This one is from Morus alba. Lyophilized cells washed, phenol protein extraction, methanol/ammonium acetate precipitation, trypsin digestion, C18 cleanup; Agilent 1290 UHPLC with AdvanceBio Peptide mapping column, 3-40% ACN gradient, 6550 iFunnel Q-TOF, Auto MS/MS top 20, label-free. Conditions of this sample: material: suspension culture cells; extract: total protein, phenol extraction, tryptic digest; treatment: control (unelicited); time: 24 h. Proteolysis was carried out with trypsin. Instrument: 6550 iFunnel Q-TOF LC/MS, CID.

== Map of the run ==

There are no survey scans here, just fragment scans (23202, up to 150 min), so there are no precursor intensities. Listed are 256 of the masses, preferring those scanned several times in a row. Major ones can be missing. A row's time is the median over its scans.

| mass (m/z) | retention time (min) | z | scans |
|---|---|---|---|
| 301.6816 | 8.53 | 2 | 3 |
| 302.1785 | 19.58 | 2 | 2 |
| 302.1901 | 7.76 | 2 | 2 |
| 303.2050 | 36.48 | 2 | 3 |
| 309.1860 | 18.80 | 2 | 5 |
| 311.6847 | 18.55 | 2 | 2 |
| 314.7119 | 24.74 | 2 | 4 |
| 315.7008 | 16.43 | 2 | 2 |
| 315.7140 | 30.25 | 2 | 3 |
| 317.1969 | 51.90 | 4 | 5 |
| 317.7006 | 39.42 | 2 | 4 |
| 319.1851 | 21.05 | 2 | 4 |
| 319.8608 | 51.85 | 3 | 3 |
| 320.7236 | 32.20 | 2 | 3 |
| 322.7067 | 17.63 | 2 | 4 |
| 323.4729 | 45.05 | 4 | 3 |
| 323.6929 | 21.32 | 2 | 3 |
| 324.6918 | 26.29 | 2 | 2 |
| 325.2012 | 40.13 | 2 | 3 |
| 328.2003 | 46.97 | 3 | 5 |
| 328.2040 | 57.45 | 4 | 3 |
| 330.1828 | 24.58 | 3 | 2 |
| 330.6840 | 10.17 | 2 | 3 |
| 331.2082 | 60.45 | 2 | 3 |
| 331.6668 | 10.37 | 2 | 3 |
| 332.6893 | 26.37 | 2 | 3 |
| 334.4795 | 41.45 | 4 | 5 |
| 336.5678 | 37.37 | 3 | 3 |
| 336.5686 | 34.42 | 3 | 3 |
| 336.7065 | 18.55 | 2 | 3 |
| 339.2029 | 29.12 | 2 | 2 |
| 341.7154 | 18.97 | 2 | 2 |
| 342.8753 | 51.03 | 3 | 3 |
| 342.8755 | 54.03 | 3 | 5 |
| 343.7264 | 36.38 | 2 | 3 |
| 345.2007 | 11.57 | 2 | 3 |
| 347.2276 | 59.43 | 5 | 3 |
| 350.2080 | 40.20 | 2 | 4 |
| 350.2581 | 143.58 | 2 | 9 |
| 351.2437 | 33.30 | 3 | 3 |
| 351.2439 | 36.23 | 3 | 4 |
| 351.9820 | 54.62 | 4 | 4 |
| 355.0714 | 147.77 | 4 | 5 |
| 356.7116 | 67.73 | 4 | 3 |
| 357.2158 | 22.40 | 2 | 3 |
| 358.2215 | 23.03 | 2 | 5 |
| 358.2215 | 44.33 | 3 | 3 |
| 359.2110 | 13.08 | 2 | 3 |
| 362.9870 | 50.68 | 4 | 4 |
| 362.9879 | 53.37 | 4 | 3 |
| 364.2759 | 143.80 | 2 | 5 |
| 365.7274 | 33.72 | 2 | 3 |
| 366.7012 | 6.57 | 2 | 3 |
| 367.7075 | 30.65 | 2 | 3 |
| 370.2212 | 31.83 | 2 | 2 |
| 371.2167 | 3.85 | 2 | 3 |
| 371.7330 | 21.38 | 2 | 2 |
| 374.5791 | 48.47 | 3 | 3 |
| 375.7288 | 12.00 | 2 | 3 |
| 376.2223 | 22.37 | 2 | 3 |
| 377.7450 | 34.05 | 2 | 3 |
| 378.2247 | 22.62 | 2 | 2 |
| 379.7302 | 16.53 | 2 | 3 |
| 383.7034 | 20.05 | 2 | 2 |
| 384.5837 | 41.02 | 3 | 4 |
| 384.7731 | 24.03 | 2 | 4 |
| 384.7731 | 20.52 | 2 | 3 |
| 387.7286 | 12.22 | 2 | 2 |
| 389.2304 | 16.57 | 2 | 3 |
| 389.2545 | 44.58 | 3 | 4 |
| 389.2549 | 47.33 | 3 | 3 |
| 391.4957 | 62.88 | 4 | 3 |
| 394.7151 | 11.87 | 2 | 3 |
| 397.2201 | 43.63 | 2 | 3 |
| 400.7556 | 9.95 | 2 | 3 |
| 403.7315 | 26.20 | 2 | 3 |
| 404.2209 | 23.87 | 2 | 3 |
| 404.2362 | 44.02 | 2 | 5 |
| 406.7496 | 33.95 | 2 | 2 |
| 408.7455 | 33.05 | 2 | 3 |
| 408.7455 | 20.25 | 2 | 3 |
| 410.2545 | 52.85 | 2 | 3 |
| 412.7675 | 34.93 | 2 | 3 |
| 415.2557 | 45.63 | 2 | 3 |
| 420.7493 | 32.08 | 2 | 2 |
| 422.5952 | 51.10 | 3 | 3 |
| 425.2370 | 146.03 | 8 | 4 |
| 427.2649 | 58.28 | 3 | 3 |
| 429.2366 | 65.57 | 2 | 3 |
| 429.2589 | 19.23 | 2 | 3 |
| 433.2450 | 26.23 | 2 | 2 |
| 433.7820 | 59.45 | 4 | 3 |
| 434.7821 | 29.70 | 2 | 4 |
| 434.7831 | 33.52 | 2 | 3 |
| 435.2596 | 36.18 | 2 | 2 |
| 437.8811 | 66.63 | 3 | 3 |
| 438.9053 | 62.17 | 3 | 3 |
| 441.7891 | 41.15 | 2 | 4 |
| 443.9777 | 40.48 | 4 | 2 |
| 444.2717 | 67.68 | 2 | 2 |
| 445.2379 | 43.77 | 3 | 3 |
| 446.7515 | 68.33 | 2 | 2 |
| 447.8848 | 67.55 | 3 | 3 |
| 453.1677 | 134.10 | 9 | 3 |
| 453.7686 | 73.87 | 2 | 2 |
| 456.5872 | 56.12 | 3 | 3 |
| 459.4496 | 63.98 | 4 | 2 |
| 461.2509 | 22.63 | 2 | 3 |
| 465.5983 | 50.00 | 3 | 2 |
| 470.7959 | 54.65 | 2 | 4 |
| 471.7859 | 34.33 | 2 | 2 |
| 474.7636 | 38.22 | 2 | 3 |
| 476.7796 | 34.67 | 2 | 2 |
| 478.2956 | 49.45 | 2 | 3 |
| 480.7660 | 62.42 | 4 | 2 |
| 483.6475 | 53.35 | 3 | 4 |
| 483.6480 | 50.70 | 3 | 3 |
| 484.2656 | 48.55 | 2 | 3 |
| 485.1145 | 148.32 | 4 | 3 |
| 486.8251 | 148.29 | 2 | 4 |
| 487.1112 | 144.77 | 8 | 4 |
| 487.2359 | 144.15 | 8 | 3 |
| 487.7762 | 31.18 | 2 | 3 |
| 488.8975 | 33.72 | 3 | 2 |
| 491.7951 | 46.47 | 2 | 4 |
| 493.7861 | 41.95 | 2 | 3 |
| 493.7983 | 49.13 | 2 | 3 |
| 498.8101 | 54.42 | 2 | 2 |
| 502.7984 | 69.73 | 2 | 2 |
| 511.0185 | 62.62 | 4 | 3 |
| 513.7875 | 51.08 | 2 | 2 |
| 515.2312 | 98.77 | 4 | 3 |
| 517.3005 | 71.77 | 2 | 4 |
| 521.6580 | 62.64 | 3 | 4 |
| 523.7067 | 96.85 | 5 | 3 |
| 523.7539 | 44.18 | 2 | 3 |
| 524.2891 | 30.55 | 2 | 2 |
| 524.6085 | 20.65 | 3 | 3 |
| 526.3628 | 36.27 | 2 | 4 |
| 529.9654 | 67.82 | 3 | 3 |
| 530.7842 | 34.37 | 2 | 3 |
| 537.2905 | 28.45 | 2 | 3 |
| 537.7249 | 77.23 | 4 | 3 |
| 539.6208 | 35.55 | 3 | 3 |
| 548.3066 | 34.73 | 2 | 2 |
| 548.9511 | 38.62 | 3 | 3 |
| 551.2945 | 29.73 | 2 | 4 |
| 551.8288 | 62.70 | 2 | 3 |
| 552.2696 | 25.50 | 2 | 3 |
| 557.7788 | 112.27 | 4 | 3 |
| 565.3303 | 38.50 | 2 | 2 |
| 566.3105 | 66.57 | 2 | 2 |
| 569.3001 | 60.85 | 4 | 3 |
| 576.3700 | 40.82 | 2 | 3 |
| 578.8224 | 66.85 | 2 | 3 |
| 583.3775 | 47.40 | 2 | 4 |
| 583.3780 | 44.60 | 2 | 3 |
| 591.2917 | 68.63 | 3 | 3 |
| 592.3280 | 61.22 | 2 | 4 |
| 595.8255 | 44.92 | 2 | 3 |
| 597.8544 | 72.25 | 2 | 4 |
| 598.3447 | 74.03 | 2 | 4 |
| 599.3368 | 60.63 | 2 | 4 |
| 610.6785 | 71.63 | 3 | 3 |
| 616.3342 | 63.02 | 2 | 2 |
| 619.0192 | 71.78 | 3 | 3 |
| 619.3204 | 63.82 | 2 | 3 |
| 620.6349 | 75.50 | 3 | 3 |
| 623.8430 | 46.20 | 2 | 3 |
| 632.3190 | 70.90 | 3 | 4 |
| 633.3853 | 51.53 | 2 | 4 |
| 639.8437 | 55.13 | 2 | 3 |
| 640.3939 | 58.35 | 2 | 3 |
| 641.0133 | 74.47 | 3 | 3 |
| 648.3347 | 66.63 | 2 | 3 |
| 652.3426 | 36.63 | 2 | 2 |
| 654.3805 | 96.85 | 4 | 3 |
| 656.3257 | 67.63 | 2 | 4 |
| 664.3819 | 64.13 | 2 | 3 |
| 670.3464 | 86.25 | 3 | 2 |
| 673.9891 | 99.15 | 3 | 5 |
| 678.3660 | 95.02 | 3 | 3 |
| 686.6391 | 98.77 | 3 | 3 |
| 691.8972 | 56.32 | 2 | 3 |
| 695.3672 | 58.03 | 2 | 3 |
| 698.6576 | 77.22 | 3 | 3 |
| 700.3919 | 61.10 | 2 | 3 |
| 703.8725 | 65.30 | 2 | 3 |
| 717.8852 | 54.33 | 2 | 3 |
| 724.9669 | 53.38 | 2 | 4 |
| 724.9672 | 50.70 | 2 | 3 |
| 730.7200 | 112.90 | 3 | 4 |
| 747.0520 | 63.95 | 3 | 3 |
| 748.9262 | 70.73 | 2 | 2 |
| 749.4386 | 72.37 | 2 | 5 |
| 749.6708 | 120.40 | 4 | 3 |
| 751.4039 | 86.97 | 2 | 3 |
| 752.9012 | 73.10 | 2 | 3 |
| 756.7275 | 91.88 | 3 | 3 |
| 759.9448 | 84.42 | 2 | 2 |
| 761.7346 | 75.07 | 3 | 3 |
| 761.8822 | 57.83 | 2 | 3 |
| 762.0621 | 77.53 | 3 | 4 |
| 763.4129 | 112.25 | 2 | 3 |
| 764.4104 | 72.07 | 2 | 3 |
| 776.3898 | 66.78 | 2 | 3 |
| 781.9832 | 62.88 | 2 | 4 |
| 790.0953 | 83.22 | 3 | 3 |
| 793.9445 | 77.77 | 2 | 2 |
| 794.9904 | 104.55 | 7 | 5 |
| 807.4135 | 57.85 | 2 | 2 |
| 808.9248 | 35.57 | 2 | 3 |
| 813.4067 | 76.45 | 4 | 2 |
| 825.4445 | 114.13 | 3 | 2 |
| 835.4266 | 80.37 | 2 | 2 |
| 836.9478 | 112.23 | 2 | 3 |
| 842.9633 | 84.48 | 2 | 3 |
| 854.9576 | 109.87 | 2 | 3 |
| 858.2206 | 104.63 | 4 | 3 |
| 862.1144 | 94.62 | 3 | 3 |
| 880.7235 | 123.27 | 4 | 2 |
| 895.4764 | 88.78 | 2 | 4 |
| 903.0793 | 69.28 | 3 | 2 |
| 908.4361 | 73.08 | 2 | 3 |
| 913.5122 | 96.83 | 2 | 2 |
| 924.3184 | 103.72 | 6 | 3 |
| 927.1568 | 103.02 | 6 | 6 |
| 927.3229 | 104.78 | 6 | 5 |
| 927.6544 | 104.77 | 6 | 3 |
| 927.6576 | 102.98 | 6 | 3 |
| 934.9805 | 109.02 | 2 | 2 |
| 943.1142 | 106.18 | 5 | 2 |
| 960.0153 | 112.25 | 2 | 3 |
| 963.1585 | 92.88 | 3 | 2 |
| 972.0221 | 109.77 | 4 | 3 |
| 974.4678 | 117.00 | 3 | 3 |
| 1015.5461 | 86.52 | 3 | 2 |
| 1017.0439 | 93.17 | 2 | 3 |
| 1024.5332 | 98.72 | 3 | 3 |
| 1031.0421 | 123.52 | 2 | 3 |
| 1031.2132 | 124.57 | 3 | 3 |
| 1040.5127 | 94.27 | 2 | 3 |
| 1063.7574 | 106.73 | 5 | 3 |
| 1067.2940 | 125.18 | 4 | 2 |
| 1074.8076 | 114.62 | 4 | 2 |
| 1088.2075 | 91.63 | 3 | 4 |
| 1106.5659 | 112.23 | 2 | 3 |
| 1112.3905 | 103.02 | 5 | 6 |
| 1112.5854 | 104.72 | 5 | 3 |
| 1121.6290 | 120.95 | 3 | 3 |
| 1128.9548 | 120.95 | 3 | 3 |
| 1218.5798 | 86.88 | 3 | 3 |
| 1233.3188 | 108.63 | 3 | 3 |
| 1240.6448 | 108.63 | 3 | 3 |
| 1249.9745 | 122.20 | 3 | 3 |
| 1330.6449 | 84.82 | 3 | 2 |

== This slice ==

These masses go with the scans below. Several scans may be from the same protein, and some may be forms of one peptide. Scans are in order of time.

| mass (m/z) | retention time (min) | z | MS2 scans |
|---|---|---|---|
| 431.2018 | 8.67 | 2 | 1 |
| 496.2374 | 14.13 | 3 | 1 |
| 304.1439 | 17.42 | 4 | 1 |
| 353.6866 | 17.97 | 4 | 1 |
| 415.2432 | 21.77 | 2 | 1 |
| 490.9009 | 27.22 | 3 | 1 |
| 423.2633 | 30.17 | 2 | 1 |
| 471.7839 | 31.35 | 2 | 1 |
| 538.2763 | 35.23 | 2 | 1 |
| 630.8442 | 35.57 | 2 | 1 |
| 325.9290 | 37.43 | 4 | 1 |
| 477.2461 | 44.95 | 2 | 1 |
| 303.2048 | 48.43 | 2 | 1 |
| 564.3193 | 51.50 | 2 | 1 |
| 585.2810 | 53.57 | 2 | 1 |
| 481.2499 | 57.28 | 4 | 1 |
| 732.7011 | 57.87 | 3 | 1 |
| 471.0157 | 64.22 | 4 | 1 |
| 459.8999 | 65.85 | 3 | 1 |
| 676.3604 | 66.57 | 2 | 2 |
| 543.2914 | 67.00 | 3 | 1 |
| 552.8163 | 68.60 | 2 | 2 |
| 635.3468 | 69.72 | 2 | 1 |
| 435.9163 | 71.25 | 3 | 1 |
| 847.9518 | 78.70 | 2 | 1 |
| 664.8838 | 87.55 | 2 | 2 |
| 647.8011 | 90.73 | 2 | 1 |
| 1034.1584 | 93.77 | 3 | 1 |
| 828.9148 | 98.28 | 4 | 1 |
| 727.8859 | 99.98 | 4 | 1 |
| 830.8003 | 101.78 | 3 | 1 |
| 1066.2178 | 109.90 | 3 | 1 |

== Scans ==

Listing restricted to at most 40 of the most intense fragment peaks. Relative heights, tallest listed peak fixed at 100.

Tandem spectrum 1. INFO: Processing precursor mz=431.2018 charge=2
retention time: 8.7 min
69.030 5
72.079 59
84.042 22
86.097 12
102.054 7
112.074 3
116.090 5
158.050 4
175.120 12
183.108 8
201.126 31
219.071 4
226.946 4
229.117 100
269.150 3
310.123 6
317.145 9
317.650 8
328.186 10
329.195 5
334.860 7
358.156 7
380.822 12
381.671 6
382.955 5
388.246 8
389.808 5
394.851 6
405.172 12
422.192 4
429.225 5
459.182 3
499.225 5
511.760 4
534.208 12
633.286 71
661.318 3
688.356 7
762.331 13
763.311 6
Best candidate: VEVEDDR
Estimated probability: 0.98
Assigned peaks: 72.08 = V immonium | 102.05 = E immonium | 175.12 = y1 | 201.13 = a2 | 229.12 = b2 | 317.15 = y5^2 | 328.19 = b3 | 381.67 = y6^2 | 405.17 = y3 | 422.19 = parent-18^2 | 534.21 = y4 | 633.29 = y5 | 762.33 = y6

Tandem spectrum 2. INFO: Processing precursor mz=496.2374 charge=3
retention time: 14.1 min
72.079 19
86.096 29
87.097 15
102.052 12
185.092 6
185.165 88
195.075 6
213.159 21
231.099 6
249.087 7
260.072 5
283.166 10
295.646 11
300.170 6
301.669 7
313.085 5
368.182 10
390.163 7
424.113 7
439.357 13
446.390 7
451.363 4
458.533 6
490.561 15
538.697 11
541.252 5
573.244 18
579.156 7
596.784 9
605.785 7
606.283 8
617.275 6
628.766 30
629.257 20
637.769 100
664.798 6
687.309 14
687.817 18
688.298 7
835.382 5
Best candidate: LVETM(ox)SNDDYRK
Estimated probability: 0.85
Not ruled out: another sequence or form (confidence 0.15)
Assigned peaks: 72.08 = V immonium | 86.10 = L/I immonium | 185.17 = a2 | 213.16 = b2 | 231.10 = internal ET | 490.56 = parent-17^3 | 541.25 = y9-64^2 | 573.24 = y9^2 | 628.77 = y10-18^2 | 629.26 = y10-17^2 | 637.77 = y10^2 | 687.31 = y11^2 | 687.82 = y11^2 13C

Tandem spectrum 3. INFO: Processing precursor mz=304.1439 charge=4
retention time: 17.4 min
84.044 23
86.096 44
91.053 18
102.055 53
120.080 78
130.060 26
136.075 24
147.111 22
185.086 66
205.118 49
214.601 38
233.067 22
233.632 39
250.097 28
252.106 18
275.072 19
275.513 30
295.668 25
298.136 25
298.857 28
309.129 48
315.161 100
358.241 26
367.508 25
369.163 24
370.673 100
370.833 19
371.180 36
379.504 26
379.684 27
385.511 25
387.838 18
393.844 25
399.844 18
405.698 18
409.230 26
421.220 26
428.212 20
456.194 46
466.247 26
Best candidate: NHGFEYGPHR
Estimated probability: 0.99
Assigned peaks: 84.04 = E-18 immonium | 102.06 = E immonium | 120.08 = F immonium | 136.08 = Y immonium | 205.12 = y3^2 | 233.63 = y4^2 | 252.11 = b2 | 309.13 = b3 | 315.16 = y5^2 | 370.67 = y6-18^2 | 379.68 = y6^2 | 409.23 = y3 | 456.19 = b4 | 466.25 = y4

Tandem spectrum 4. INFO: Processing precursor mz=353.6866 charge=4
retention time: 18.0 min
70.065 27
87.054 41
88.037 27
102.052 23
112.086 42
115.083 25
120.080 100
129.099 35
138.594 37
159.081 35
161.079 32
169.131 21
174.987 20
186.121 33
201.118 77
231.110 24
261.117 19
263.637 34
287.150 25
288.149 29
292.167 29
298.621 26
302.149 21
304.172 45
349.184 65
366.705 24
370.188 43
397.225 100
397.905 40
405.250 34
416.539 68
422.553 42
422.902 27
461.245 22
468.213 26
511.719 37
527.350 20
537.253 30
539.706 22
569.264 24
Best candidate: no peptide assigned

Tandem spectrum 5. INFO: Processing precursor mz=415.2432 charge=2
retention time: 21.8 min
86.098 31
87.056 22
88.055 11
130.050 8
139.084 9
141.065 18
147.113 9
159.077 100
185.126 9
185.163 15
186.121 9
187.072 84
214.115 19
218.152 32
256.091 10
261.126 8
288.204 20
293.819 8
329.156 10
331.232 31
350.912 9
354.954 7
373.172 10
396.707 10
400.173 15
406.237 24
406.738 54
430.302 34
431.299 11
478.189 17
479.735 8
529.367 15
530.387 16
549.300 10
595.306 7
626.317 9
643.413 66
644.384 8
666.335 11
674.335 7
Best candidate: GENVVLAK
Estimated probability: 0.99
Assigned peaks: 86.10 = L/I immonium | 87.06 = N immonium | 147.11 = y1 | 159.08 = a2 | 187.07 = b2 | 218.15 = y2 | 331.23 = y3 | 406.24 = parent-18^2 | 430.30 = y4 | 529.37 = y5 | 595.31 = b6-17 | 643.41 = y6 | 666.34 = b7-17

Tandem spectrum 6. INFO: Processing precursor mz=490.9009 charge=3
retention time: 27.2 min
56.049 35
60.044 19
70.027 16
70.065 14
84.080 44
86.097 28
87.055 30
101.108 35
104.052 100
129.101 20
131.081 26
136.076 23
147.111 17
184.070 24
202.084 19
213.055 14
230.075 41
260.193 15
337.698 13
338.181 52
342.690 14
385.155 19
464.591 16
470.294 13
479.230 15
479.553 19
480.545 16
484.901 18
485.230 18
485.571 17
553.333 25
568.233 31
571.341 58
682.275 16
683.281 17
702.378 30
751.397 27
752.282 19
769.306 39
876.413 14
Best candidate: KLVETMSNDDYR
Estimated probability: 0.99
Assigned peaks: 60.04 = S immonium | 84.08 = K-17 immonium | 86.10 = L/I immonium | 87.06 = N immonium | 101.11 = a1 | 104.05 = M immonium | 136.08 = Y immonium | 230.08 = internal ND | 338.18 = y2 | 342.69 = b6-18^2 | 385.16 = y6^2 | 470.29 = b4 | 553.33 = b5-18 | 568.23 = y4 | 571.34 = b5 | 682.28 = y5 | 702.38 = b6 | 752.28 = y6-17 | 769.31 = y6

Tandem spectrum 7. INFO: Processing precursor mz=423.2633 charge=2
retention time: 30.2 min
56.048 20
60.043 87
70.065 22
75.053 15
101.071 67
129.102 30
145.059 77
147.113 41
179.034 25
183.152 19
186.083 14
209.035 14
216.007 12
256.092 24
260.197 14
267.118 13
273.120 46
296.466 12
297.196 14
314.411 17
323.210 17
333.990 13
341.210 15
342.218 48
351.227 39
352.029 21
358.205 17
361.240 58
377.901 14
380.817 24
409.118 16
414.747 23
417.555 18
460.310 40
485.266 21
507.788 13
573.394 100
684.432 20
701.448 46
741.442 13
Best candidate: SGQIVTLK
Estimated probability: 0.90
Assigned peaks: 60.04 = a1 | 101.07 = Q immonium | 129.10 = y1-18 | 145.06 = b2 | 147.11 = y1 | 256.09 = b3-17 | 260.20 = y2 | 273.12 = b3 | 342.22 = y6-18^2 | 351.23 = y6^2 | 361.24 = y3 | 414.75 = parent-17^2 | 460.31 = y4 | 485.27 = b5 | 573.39 = y5 | 684.43 = y6-17 | 701.45 = y6 | 741.44 = y7-17

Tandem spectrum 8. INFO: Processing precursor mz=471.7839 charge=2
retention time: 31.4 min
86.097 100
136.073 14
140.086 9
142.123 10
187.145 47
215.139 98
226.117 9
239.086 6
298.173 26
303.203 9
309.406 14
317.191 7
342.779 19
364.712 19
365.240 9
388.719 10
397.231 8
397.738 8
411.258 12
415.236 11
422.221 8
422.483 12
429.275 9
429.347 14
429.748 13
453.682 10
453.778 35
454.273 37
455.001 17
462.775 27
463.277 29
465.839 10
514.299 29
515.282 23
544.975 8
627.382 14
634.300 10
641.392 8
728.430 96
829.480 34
Best candidate: ITTLPNGVK
Estimated probability: 0.99
Assigned peaks: 86.10 = L/I immonium | 187.15 = a2 | 215.14 = b2 | 298.17 = b3-18 | 303.20 = y3 | 411.26 = b4-18 | 429.28 = b4 | 462.78 = parent-18^2 | 463.28 = parent-18^2 13C | 514.30 = y5 | 627.38 = y6 | 728.43 = y7 | 829.48 = y8

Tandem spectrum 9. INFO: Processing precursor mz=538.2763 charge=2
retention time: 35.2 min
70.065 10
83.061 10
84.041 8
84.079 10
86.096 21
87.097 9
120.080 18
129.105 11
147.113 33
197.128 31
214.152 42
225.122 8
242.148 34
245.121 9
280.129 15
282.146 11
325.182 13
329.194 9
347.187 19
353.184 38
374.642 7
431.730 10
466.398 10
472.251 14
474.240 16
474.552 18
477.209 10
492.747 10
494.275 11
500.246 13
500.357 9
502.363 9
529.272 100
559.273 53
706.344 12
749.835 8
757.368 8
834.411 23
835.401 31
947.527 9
Best candidate: QIGAFPDAEK
Estimated probability: 0.99
Assigned peaks: 70.07 = P immonium | 86.10 = L/I immonium | 120.08 = F immonium | 147.11 = y1 | 214.15 = a2 | 225.12 = b2-17 | 242.15 = b2 | 282.15 = b3-17 | 347.19 = y3 | 353.18 = b4-17 | 474.24 = y9^2 | 500.25 = b5-17 | 529.27 = parent-18^2 | 559.27 = y5 | 706.34 = y6 | 834.41 = y8

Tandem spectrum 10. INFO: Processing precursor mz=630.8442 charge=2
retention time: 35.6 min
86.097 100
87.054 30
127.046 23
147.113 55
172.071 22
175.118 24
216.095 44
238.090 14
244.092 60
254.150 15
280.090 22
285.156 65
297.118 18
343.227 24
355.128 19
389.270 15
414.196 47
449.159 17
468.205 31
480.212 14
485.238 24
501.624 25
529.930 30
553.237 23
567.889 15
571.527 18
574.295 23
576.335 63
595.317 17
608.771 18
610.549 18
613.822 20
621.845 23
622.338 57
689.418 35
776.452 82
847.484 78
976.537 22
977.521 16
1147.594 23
Best candidate: LGNEASISQTIK
Estimated probability: 0.99
Assigned peaks: 86.10 = L/I immonium | 87.05 = N immonium | 147.11 = y1 | 172.07 = internal GN | 244.09 = internal NE | 285.16 = b3 | 414.20 = b4 | 468.21 = b5-17 | 485.24 = b5 | 574.30 = y11^2 | 576.34 = y5 | 621.85 = parent-18^2 | 622.34 = parent-17^2 | 689.42 = y6 | 776.45 = y7 | 847.48 = y8 | 976.54 = y9 | 1147.59 = y11

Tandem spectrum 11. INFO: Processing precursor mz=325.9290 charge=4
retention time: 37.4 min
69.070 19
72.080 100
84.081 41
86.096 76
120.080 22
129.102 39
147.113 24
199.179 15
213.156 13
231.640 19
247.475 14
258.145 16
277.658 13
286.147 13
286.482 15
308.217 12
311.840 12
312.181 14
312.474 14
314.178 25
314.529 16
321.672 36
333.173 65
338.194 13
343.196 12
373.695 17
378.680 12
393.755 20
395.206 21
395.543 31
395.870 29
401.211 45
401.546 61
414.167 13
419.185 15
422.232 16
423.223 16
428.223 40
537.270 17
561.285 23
Best candidate: VKDFIHDIGEK
Estimated probability: 0.99
Assigned peaks: 72.08 = V immonium | 84.08 = K-17 immonium | 86.10 = L/I immonium | 120.08 = F immonium | 129.10 = y1-18 | 147.11 = y1 | 247.48 = b6^3 | 258.15 = y2-18 | 321.67 = parent-17^4 | 333.17 = y3 | 343.20 = b3 | 401.21 = y10^3 | 401.55 = y10^3 13C | 428.22 = b7^2 | 537.27 = y9^2 | 561.29 = y5

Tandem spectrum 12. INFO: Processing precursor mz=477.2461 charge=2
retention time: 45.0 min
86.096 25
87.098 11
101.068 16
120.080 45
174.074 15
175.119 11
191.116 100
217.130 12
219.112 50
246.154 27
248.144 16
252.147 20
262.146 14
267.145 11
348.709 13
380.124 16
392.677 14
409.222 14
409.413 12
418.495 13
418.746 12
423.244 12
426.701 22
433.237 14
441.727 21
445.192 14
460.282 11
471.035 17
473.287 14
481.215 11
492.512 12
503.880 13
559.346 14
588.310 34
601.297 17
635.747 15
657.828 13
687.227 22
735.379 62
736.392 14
Best candidate: AFFDQVAR
Estimated probability: 0.99
Assigned peaks: 120.08 = F immonium | 175.12 = y1 | 191.12 = a2 | 219.11 = b2 | 246.15 = y2 | 441.73 = y7^2 | 473.29 = y4 | 481.22 = b4 | 588.31 = y5 | 735.38 = y6

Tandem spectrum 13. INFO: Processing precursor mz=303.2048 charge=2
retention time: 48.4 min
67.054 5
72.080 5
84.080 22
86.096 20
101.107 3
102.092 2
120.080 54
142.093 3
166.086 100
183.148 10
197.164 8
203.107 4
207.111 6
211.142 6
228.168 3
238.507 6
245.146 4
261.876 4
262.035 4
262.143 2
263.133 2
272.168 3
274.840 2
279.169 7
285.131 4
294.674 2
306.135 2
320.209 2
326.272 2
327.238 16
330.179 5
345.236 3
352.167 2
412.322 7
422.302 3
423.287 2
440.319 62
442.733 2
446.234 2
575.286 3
Best candidate: no peptide assigned

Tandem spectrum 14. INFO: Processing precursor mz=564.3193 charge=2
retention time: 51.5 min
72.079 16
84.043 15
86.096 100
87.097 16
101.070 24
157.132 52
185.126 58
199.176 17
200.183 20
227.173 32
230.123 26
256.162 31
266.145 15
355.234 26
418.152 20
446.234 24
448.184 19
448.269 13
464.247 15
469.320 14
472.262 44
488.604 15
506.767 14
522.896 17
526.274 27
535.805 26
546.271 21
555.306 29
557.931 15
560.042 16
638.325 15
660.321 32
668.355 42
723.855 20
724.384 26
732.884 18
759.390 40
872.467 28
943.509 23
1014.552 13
Best candidate: IAALVNNAWR
Estimated probability: 0.99
Assigned peaks: 72.08 = V immonium | 86.10 = L/I immonium | 157.13 = a2 | 185.13 = b2 | 256.16 = b3 | 355.23 = internal AALV | 472.26 = y8^2 | 546.27 = y4 | 555.31 = parent-18^2 | 660.32 = y5 | 759.39 = y6 | 872.47 = y7 | 943.51 = y8 | 1014.55 = y9

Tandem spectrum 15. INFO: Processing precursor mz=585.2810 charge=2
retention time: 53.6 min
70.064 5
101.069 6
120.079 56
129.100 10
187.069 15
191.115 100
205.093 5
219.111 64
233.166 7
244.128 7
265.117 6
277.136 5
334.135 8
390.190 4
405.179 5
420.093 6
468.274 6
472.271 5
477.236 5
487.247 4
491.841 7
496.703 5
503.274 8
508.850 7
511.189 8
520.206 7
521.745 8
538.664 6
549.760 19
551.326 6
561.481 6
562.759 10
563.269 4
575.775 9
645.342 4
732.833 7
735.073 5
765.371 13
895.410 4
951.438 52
Best candidate: AFGEDFLQDK
Estimated probability: 0.98
Assigned peaks: 101.07 = Q immonium | 120.08 = F immonium | 129.10 = y1-18 | 187.07 = internal GE | 191.12 = a2 | 219.11 = b2 | 244.13 = y2-18 | 405.18 = b4 | 503.27 = y4 | 520.21 = b5 | 549.76 = y9^2 | 765.37 = y6 | 951.44 = y8

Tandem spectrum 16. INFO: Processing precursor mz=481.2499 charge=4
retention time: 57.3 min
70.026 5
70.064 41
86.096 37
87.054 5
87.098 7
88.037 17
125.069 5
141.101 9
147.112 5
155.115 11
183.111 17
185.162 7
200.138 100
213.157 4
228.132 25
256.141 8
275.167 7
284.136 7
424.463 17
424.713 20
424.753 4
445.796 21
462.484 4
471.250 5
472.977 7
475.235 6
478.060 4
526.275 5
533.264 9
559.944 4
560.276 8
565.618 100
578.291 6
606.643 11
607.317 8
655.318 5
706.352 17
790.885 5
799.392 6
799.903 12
Best candidate: NLPWFRPENLEHNQK
Estimated probability: 0.98
Assigned peaks: 70.06 = P immonium | 86.10 = L/I immonium | 87.05 = a1 | 87.10 = L/I immonium 13C | 147.11 = y1 | 200.14 = a2 | 228.13 = b2 | 256.14 = internal PW-28 | 275.17 = y2 | 284.14 = internal PW | 424.46 = y13^4 | 424.71 = y13^4 13C | 471.25 = y11^3 | 526.28 = y4 | 533.26 = y12^3 | 565.62 = y13^3 | 655.32 = y5 | 706.35 = y11^2 | 790.89 = y12-17^2 | 799.39 = y12^2

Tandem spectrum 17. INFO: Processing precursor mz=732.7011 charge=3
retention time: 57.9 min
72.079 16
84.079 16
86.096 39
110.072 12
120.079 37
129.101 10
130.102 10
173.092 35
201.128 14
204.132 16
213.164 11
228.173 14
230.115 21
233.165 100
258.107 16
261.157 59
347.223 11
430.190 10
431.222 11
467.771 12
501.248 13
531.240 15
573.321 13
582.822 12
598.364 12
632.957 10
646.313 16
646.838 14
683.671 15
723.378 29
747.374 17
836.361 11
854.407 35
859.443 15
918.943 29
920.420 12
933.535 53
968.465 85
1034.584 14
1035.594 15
Best candidate: FIVEAANHPTDPEADEILSK
Estimated probability: 0.60
Not ruled out: another sequence or form (confidence 0.40)
Assigned peaks: 72.08 = V immonium | 84.08 = K-17 immonium | 86.10 = L/I immonium | 110.07 = H immonium | 120.08 = F immonium | 129.10 = y1-18 | 233.17 = a2 | 261.16 = b2 | 347.22 = y3 | 501.25 = y9^2 | 683.67 = y19^3 | 854.41 = y16^2 | 918.94 = y17^2 | 968.47 = y18^2
Further peaks fit a co-eluting peptide: TAEQTPLTALYAGK, 2+, precursor 732.39. Ions: 173.09 = b2 | 204.13 = y2 | 430.19 = b4 | 531.24 = b5 | 933.54 = y9 | 1034.58 = y10

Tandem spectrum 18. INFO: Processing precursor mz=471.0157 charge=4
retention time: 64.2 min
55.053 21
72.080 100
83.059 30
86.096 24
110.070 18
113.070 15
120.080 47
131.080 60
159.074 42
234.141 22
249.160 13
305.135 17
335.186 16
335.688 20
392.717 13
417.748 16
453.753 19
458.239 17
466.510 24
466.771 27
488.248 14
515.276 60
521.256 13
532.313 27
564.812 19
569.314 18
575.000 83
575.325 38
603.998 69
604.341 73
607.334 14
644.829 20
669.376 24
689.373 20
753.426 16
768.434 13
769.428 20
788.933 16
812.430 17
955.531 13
Best candidate: ASIRPDIVNFVHANISK
Estimated probability: 0.99
Assigned peaks: 72.08 = V immonium | 86.10 = L/I immonium | 110.07 = H immonium | 120.08 = F immonium | 131.08 = a2 | 159.07 = b2 | 234.14 = y2 | 335.19 = y6^2 | 417.75 = b8-18^2 | 466.51 = parent-18^4 | 515.28 = y9^2 | 532.31 = y5 | 564.81 = y10^2 | 575.00 = y15^3 | 604.00 = y16^3 | 669.38 = y6 | 753.43 = b7 | 768.43 = y7

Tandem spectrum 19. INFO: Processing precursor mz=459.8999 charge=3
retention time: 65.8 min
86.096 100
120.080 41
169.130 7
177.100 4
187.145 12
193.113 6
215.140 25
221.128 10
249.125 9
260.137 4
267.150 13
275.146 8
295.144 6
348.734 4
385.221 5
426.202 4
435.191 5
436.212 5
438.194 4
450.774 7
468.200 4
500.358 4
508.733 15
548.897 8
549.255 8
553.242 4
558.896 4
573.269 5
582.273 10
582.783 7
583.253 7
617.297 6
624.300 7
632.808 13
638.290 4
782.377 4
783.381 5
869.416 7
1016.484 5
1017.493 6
Best candidate: ITFFSSFYHTK
Estimated probability: 0.99
Assigned peaks: 86.10 = L/I immonium | 120.08 = F immonium | 187.15 = a2 | 193.11 = y3^2 | 215.14 = b2 | 221.13 = internal TF-28 | 249.13 = internal TF | 267.15 = internal FF-28 | 295.14 = internal FF | 385.22 = y3 | 426.20 = y7-18^2 | 573.27 = y9-18^2 | 582.27 = y9^2 | 624.30 = y10-17^2 | 632.81 = y10^2 | 782.38 = y6 | 869.42 = y7 | 1016.48 = y8 | 1017.49 = y8 13C

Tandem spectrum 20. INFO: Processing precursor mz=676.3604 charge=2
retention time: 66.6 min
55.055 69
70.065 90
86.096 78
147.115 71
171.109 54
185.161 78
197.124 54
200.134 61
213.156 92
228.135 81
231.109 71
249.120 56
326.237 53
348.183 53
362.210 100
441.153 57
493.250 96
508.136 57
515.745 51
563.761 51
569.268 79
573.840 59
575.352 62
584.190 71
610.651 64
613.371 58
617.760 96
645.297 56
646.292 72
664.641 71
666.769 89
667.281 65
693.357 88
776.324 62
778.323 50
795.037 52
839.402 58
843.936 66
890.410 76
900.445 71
Best candidate: not identified

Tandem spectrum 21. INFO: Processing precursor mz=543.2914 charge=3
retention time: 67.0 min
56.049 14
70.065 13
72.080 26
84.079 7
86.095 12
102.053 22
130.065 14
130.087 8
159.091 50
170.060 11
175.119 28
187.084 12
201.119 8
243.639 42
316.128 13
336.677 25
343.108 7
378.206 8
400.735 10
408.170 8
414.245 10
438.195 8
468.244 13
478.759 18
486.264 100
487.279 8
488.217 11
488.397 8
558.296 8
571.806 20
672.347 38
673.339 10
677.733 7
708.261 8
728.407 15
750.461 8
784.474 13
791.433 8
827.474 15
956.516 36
Best candidate: FIRPVDVEWPVDR
Estimated probability: 0.80
Not ruled out: another sequence or form (confidence 0.20)
Assigned peaks: 70.07 = P immonium | 72.08 = V immonium | 86.10 = L/I immonium | 159.09 = W immonium | 175.12 = y1 | 243.64 = y4^2 | 316.13 = internal EW | 336.68 = y5^2 | 414.25 = b7^2 | 478.76 = b8^2 | 486.26 = y4 | 571.81 = b9^2 | 672.35 = y5 | 728.41 = b6 | 827.47 = b7 | 956.52 = b8

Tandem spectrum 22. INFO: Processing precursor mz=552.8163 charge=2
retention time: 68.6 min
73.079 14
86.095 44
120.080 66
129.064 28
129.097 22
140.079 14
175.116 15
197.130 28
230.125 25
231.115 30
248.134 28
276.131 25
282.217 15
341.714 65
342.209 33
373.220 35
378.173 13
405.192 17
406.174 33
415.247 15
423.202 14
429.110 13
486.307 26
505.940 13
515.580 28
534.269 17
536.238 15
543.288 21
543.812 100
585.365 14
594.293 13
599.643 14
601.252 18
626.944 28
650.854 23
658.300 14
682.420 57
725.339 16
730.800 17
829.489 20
Best candidate: QFFPVLPTR
Estimated probability: 0.99
Assigned peaks: 86.10 = L/I immonium | 120.08 = F immonium | 175.12 = y1 | 248.13 = a2 | 276.13 = b2 | 341.71 = y6^2 | 373.22 = y3 | 405.19 = b3-18 | 406.17 = b3-17 | 415.25 = y7^2 | 423.20 = b3 | 486.31 = y4 | 543.81 = parent-18^2 | 585.37 = y5 | 682.42 = y6 | 829.49 = y7

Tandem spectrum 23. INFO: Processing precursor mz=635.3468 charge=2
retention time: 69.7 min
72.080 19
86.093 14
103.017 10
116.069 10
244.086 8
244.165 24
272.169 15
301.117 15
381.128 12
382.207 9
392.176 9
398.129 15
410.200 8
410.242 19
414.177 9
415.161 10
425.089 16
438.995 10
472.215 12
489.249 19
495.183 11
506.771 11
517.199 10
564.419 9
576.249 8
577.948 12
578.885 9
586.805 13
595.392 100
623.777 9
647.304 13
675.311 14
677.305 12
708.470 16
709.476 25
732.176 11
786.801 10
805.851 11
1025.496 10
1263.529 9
Best candidate: ADGGNFIPIIPR
Estimated probability: 0.90
Assigned peaks: 272.17 = y2 | 301.12 = b4 | 398.13 = b5-17 | 415.16 = b5 | 595.39 = y5 | 675.31 = b7 | 708.47 = y6

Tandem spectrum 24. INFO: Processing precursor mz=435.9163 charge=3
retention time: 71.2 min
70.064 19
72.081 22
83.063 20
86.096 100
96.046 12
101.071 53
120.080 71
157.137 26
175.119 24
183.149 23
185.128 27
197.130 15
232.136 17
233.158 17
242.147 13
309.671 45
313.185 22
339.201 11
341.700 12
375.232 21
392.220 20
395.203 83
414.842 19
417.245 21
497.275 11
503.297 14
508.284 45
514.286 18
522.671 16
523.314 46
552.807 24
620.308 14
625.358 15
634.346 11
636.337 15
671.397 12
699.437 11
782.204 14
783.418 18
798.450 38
Best candidate: ALQPIFQIYGR
Estimated probability: 0.99
Assigned peaks: 70.06 = P immonium | 86.10 = L/I immonium | 101.07 = Q immonium | 120.08 = F immonium | 175.12 = y1 | 185.13 = b2 | 232.14 = y2 | 242.15 = internal LQ | 313.19 = b3 | 339.20 = internal LQP | 392.22 = b4-18 | 395.20 = y3 | 497.28 = y8^2 | 508.28 = y4 | 523.31 = b5 | 636.34 = y5 | 783.42 = y6 | 798.45 = b7

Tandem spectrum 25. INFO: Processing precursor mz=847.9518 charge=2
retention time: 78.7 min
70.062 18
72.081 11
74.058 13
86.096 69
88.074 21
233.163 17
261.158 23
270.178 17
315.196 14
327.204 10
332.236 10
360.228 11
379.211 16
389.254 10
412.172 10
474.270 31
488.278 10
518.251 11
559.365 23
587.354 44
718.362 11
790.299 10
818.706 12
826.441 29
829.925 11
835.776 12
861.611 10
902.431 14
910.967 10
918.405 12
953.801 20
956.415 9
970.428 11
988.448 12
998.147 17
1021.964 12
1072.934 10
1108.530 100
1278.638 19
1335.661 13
Best candidate: IFVGGLPSSLTEDGFR
Estimated probability: 0.90
Assigned peaks: 72.08 = V immonium | 86.10 = L/I immonium | 233.16 = a2 | 261.16 = b2 | 327.20 = internal VGGL | 332.24 = a3 | 360.23 = b3 | 379.21 = y3 | 474.27 = b5 | 559.37 = a6 | 587.35 = b6 | 1108.53 = y10 | 1278.64 = y12 | 1335.66 = y13

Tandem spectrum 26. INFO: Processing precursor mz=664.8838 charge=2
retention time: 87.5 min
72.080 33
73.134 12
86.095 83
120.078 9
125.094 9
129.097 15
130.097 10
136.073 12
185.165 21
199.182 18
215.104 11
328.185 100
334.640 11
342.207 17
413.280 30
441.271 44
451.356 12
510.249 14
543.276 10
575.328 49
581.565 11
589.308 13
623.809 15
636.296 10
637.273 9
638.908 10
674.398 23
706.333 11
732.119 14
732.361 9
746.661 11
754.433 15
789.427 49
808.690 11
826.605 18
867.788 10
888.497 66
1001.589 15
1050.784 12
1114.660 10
Best candidate: VDLIVDVPVFGR
Estimated probability: 0.99
Assigned peaks: 72.08 = V immonium | 86.10 = L/I immonium | 120.08 = F immonium | 215.10 = b2 | 328.19 = b3 | 441.27 = b4 | 575.33 = y5 | 674.40 = y6 | 754.43 = b7 | 789.43 = y7 | 888.50 = y8 | 1001.59 = y9 | 1114.66 = y10

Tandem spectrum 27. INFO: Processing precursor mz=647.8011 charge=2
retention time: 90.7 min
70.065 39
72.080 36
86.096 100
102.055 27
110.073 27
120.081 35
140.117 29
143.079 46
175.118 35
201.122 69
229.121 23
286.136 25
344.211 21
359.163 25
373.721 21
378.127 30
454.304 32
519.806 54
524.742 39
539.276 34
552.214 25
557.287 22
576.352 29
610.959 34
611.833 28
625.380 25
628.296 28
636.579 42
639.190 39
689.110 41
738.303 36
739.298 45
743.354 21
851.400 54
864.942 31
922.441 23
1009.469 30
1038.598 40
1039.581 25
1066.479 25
Best candidate: DLGSALWDMMR
Estimated probability: 0.99
Assigned peaks: 86.10 = L/I immonium | 175.12 = y1 | 201.12 = a2 | 229.12 = b2 | 286.14 = b3 | 524.74 = y9-18^2 | 539.28 = b6-18 | 557.29 = b6 | 738.30 = y5 | 851.40 = y6 | 922.44 = y7 | 1009.47 = y8 | 1066.48 = y9

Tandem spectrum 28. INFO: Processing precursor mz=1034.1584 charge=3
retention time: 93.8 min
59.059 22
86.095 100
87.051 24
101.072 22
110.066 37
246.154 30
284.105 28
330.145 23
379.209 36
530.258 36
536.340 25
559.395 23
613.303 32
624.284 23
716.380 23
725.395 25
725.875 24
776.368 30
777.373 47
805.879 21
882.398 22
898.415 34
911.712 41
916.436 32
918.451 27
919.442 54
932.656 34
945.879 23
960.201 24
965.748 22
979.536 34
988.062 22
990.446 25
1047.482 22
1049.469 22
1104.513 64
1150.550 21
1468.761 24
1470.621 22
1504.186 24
Best candidate: VSASGQTGDLPLQTLYDSYGGDVYAYGFR
Estimated probability: 0.90
Assigned peaks: 86.10 = L/I immonium | 101.07 = Q immonium | 379.21 = y3 | 530.26 = b6 | 613.30 = y5 | 776.37 = y6 | 898.42 = b10-18 | 916.44 = b10 | 1047.48 = y9 | 1104.51 = y10 | 1468.76 = b15

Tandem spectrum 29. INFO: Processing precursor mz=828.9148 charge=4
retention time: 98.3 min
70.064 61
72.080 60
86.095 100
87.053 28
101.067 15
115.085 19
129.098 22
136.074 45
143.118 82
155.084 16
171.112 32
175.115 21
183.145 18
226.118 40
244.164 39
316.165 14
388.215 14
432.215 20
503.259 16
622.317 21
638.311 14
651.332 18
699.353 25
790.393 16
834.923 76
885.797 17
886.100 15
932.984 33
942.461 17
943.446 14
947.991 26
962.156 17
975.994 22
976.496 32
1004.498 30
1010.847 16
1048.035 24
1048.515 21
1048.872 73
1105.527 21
Best candidate: WEIDGLVEYISGGPQPGGMYFAVAHGVHAVR
Estimated probability: 0.90
Assigned peaks: 70.06 = P immonium | 72.08 = V immonium | 86.10 = L/I immonium | 136.07 = Y immonium | 143.12 = internal GL-28 | 171.11 = internal GL | 226.12 = internal PQ | 388.22 = y7^2 | 834.92 = y16^2 | 942.46 = b8 | 962.16 = y28^3 | 975.99 = y19^2 | 976.50 = y19^2 13C | 1004.50 = y20^2 | 1048.04 = y21^2 | 1105.53 = b9

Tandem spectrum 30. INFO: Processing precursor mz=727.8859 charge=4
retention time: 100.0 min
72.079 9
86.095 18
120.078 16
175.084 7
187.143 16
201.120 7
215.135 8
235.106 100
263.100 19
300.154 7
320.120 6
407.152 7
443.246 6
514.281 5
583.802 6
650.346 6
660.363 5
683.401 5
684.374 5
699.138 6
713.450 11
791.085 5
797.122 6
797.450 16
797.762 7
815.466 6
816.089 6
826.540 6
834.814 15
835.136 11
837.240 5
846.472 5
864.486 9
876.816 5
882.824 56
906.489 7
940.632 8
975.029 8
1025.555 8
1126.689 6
Best candidate: DFGSIDILVHSLANGPEVTKPLLETSR
Estimated probability: 0.90
Assigned peaks: 72.08 = V immonium | 86.10 = L/I immonium | 120.08 = F immonium | 235.11 = a2 | 263.10 = b2 | 320.12 = b3 | 407.15 = b4 | 514.28 = y14^3 | 583.80 = b11-18^2 | 650.35 = y18^3 | 797.12 = y22^3 | 797.45 = y7-18 | 815.47 = y7 | 834.81 = y23^3 | 882.82 = y25^3 | 906.49 = y17^2 | 975.03 = y18^2

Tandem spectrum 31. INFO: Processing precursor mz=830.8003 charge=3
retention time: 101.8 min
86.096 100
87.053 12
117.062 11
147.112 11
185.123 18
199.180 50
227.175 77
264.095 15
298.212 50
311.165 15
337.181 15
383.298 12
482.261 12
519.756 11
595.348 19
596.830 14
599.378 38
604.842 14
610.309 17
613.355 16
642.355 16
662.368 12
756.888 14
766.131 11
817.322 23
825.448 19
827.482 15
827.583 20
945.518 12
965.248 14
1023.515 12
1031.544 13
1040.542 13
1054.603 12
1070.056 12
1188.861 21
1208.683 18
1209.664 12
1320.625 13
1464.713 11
Best candidate: IIAISDISGAINNPNGIDIPELLK
Estimated probability: 0.90
Assigned peaks: 86.10 = L/I immonium | 147.11 = y1 | 199.18 = a2 | 227.18 = b2 | 298.21 = b3 | 595.35 = b6-18 | 599.38 = y5 | 604.84 = y11^2 | 613.36 = b6 | 827.48 = y7 | 1031.54 = y20-18^2 | 1040.54 = y20^2 | 1054.60 = b11 | 1208.68 = y11

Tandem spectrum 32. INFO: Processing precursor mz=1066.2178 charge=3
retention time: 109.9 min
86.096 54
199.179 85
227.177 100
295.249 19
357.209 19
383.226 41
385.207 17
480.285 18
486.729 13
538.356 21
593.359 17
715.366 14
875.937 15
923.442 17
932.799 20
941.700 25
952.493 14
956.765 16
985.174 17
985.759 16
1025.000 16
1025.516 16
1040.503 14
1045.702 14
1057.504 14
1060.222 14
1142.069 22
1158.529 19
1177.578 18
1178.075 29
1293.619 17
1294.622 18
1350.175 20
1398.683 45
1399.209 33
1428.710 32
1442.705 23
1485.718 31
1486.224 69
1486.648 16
Best candidate: IISSPLTMASFGDVLHVPSYESVSSLFNAK
Estimated probability: 0.90
Assigned peaks: 86.10 = L/I immonium | 199.18 = a2 | 227.18 = b2 | 383.23 = b4-18 | 385.21 = internal ISSP | 480.29 = b5-18 | 593.36 = b6-18 | 952.49 = y9 | 1025.00 = y19^2 | 1060.22 = parent-18^3 | 1142.07 = y21^2 | 1177.58 = y22^2 | 1178.08 = y22^2 13C | 1293.62 = y24^2 | 1350.18 = y25^2 | 1398.68 = y26^2 | 1428.71 = y13 | 1485.72 = y28^2 | 1486.22 = y28^2 13C

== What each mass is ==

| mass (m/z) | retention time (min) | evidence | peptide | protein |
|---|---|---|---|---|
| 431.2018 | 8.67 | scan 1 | VEVEDDR | SHSP domain-containing protein (W9QE87) |
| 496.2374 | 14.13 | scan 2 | LVETM(ox)SNDDYRK | NADP-dependent oxidoreductase domain-containing protein (W9QJ44) |
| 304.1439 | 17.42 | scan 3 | NHGFEYGPHR | DUF642 domain-containing protein (W9RT32) |
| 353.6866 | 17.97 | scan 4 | no label | - |
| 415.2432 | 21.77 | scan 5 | GENVVLAK | Protein disulfide-isomerase (W9RV77) |
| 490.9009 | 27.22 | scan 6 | KLVETMSNDDYR | NADP-dependent oxidoreductase domain-containing protein (W9QJ44) |
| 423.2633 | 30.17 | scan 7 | SGQIVTLK | 4-hydroxy-4-methyl-2-oxoglutarate aldolase (W9SHH1) |
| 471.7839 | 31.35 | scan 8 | ITTLPNGVK | Complex III subunit II (W9RH22) |
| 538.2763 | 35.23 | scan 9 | QIGAFPDAEK | 60S ribosomal protein L4 (W9S2S7) |
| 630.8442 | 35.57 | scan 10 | LGNEASISQTIK | DUF642 domain-containing protein (W9RT32) |
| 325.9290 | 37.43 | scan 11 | VKDFIHDIGEK | Late embryogenesis abundant protein Lea14-A (W9RF40) |
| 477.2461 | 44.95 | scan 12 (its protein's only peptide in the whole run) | AFFDQVAR | UDP-sugar pyrophospharylase (W9QCQ5) (rests on one peptide) |
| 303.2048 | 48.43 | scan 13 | no label | - |
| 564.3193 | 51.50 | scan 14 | IAALVNNAWR | Heat shock 70 kDa protein 8 (W9S937) |
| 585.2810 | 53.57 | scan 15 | AFGEDFLQDK | Protein disulfide-isomerase (W9RV77) |
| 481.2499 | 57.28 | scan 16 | NLPWFRPENLEHNQK | NADP-dependent oxidoreductase domain-containing protein (W9QJ44) |
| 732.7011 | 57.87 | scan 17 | FIVEAANHPTDPEADEILSK (uncertain) | Glutamate dehydrogenase (W9S9M7), if the peptide is right |
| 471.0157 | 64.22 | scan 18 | ASIRPDIVNFVHANISK | 60S ribosomal protein L4 (W9S2S7) |
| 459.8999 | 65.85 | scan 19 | ITFFSSFYHTK | DUF642 domain-containing protein (W9RT32) |
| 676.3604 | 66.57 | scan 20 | no label | - |
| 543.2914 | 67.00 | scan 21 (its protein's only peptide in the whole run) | FIRPVDVEWPVDR (uncertain) | Protein TolB (W9R9L9), if the peptide is right (rests on one peptide) |
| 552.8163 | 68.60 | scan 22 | QFFPVLPTR | DUF642 domain-containing protein (W9RT32) |
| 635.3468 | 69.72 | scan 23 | ADGGNFIPIIPR | Heat shock 70 kDa protein 8 (W9S937) |
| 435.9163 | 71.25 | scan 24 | ALQPIFQIYGR | 4-hydroxy-4-methyl-2-oxoglutarate aldolase (W9SHH1) |
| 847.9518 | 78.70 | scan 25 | IFVGGLPSSLTEDGFR | DAZ-associated protein 1 (W9QSX8) |
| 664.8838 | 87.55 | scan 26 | VDLIVDVPVFGR | Late embryogenesis abundant protein Lea14-A (W9RF40) |
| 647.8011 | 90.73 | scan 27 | DLGSALWDMMR | Late embryogenesis abundant protein Lea14-A (W9RF40) |
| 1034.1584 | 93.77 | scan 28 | VSASGQTGDLPLQTLYDSYGGDVYAYGFR | DUF642 domain-containing protein (W9RT32) |
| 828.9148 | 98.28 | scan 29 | WEIDGLVEYISGGPQPGGMYFAVAHGVHAVR | DUF642 domain-containing protein (W9RT32) |
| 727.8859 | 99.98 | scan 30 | DFGSIDILVHSLANGPEVTKPLLETSR | Enoyl-[acyl-carrier-protein] reductase [NADH], chloroplastic (W9QYC5) |
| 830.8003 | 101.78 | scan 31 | IIAISDISGAINNPNGIDIPELLK | Glutamate dehydrogenase (W9S9M7) |
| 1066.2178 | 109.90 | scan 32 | IISSPLTMASFGDVLHVPSYESVSSLFNAK | Complex III subunit II (W9RH22) |

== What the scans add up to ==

- Scans 2, 6 and 16: 3 peptides of NADP-dependent oxidoreductase domain-containing protein (L484_022319, W9QJ44, Morus notabilis). These scans cover residues 222-249 of its 344 residues.
- Scans 3, 10, 19, 22, 28 and 29: 6 peptides of DUF642 domain-containing protein (L484_003208, W9RT32, Morus notabilis). These scans cover residues 66-108, 133-161, 193-201, 207-216 and 343-353 of its 376 residues.
- Scans 5 and 15: 2 peptides of Protein disulfide-isomerase (L484_007658, W9RV77, Morus notabilis). These scans cover residues 144-151 and 409-418 of its 583 residues.
- Scans 7 and 24: 2 peptides of 4-hydroxy-4-methyl-2-oxoglutarate aldolase (L484_015139, W9SHH1, Morus notabilis). These scans cover residues 24-34 and 39-46 of its 166 residues.
- Scans 8 and 32: 2 peptides of Complex III subunit II (L484_026297, W9RH22, Morus notabilis). These scans cover residues 78-86 and 476-505 of its 505 residues.
- Scans 9 and 18: 2 peptides of 60S ribosomal protein L4 (L484_003849, W9S2S7, Morus notabilis). These scans cover residues 36-52 and 179-188 of its 408 residues.
- Scans 11, 26 and 27: 3 peptides of Late embryogenesis abundant protein Lea14-A (L484_020339, W9RF40, Morus notabilis). These scans cover residues 39-49, 157-168 and 263-273 of its 367 residues.
- Scans 14 and 23: 2 peptides of Heat shock 70 kDa protein 8 (L484_012384, W9S937, Morus notabilis). These scans cover residues 128-137 and 437-448 of its 572 residues.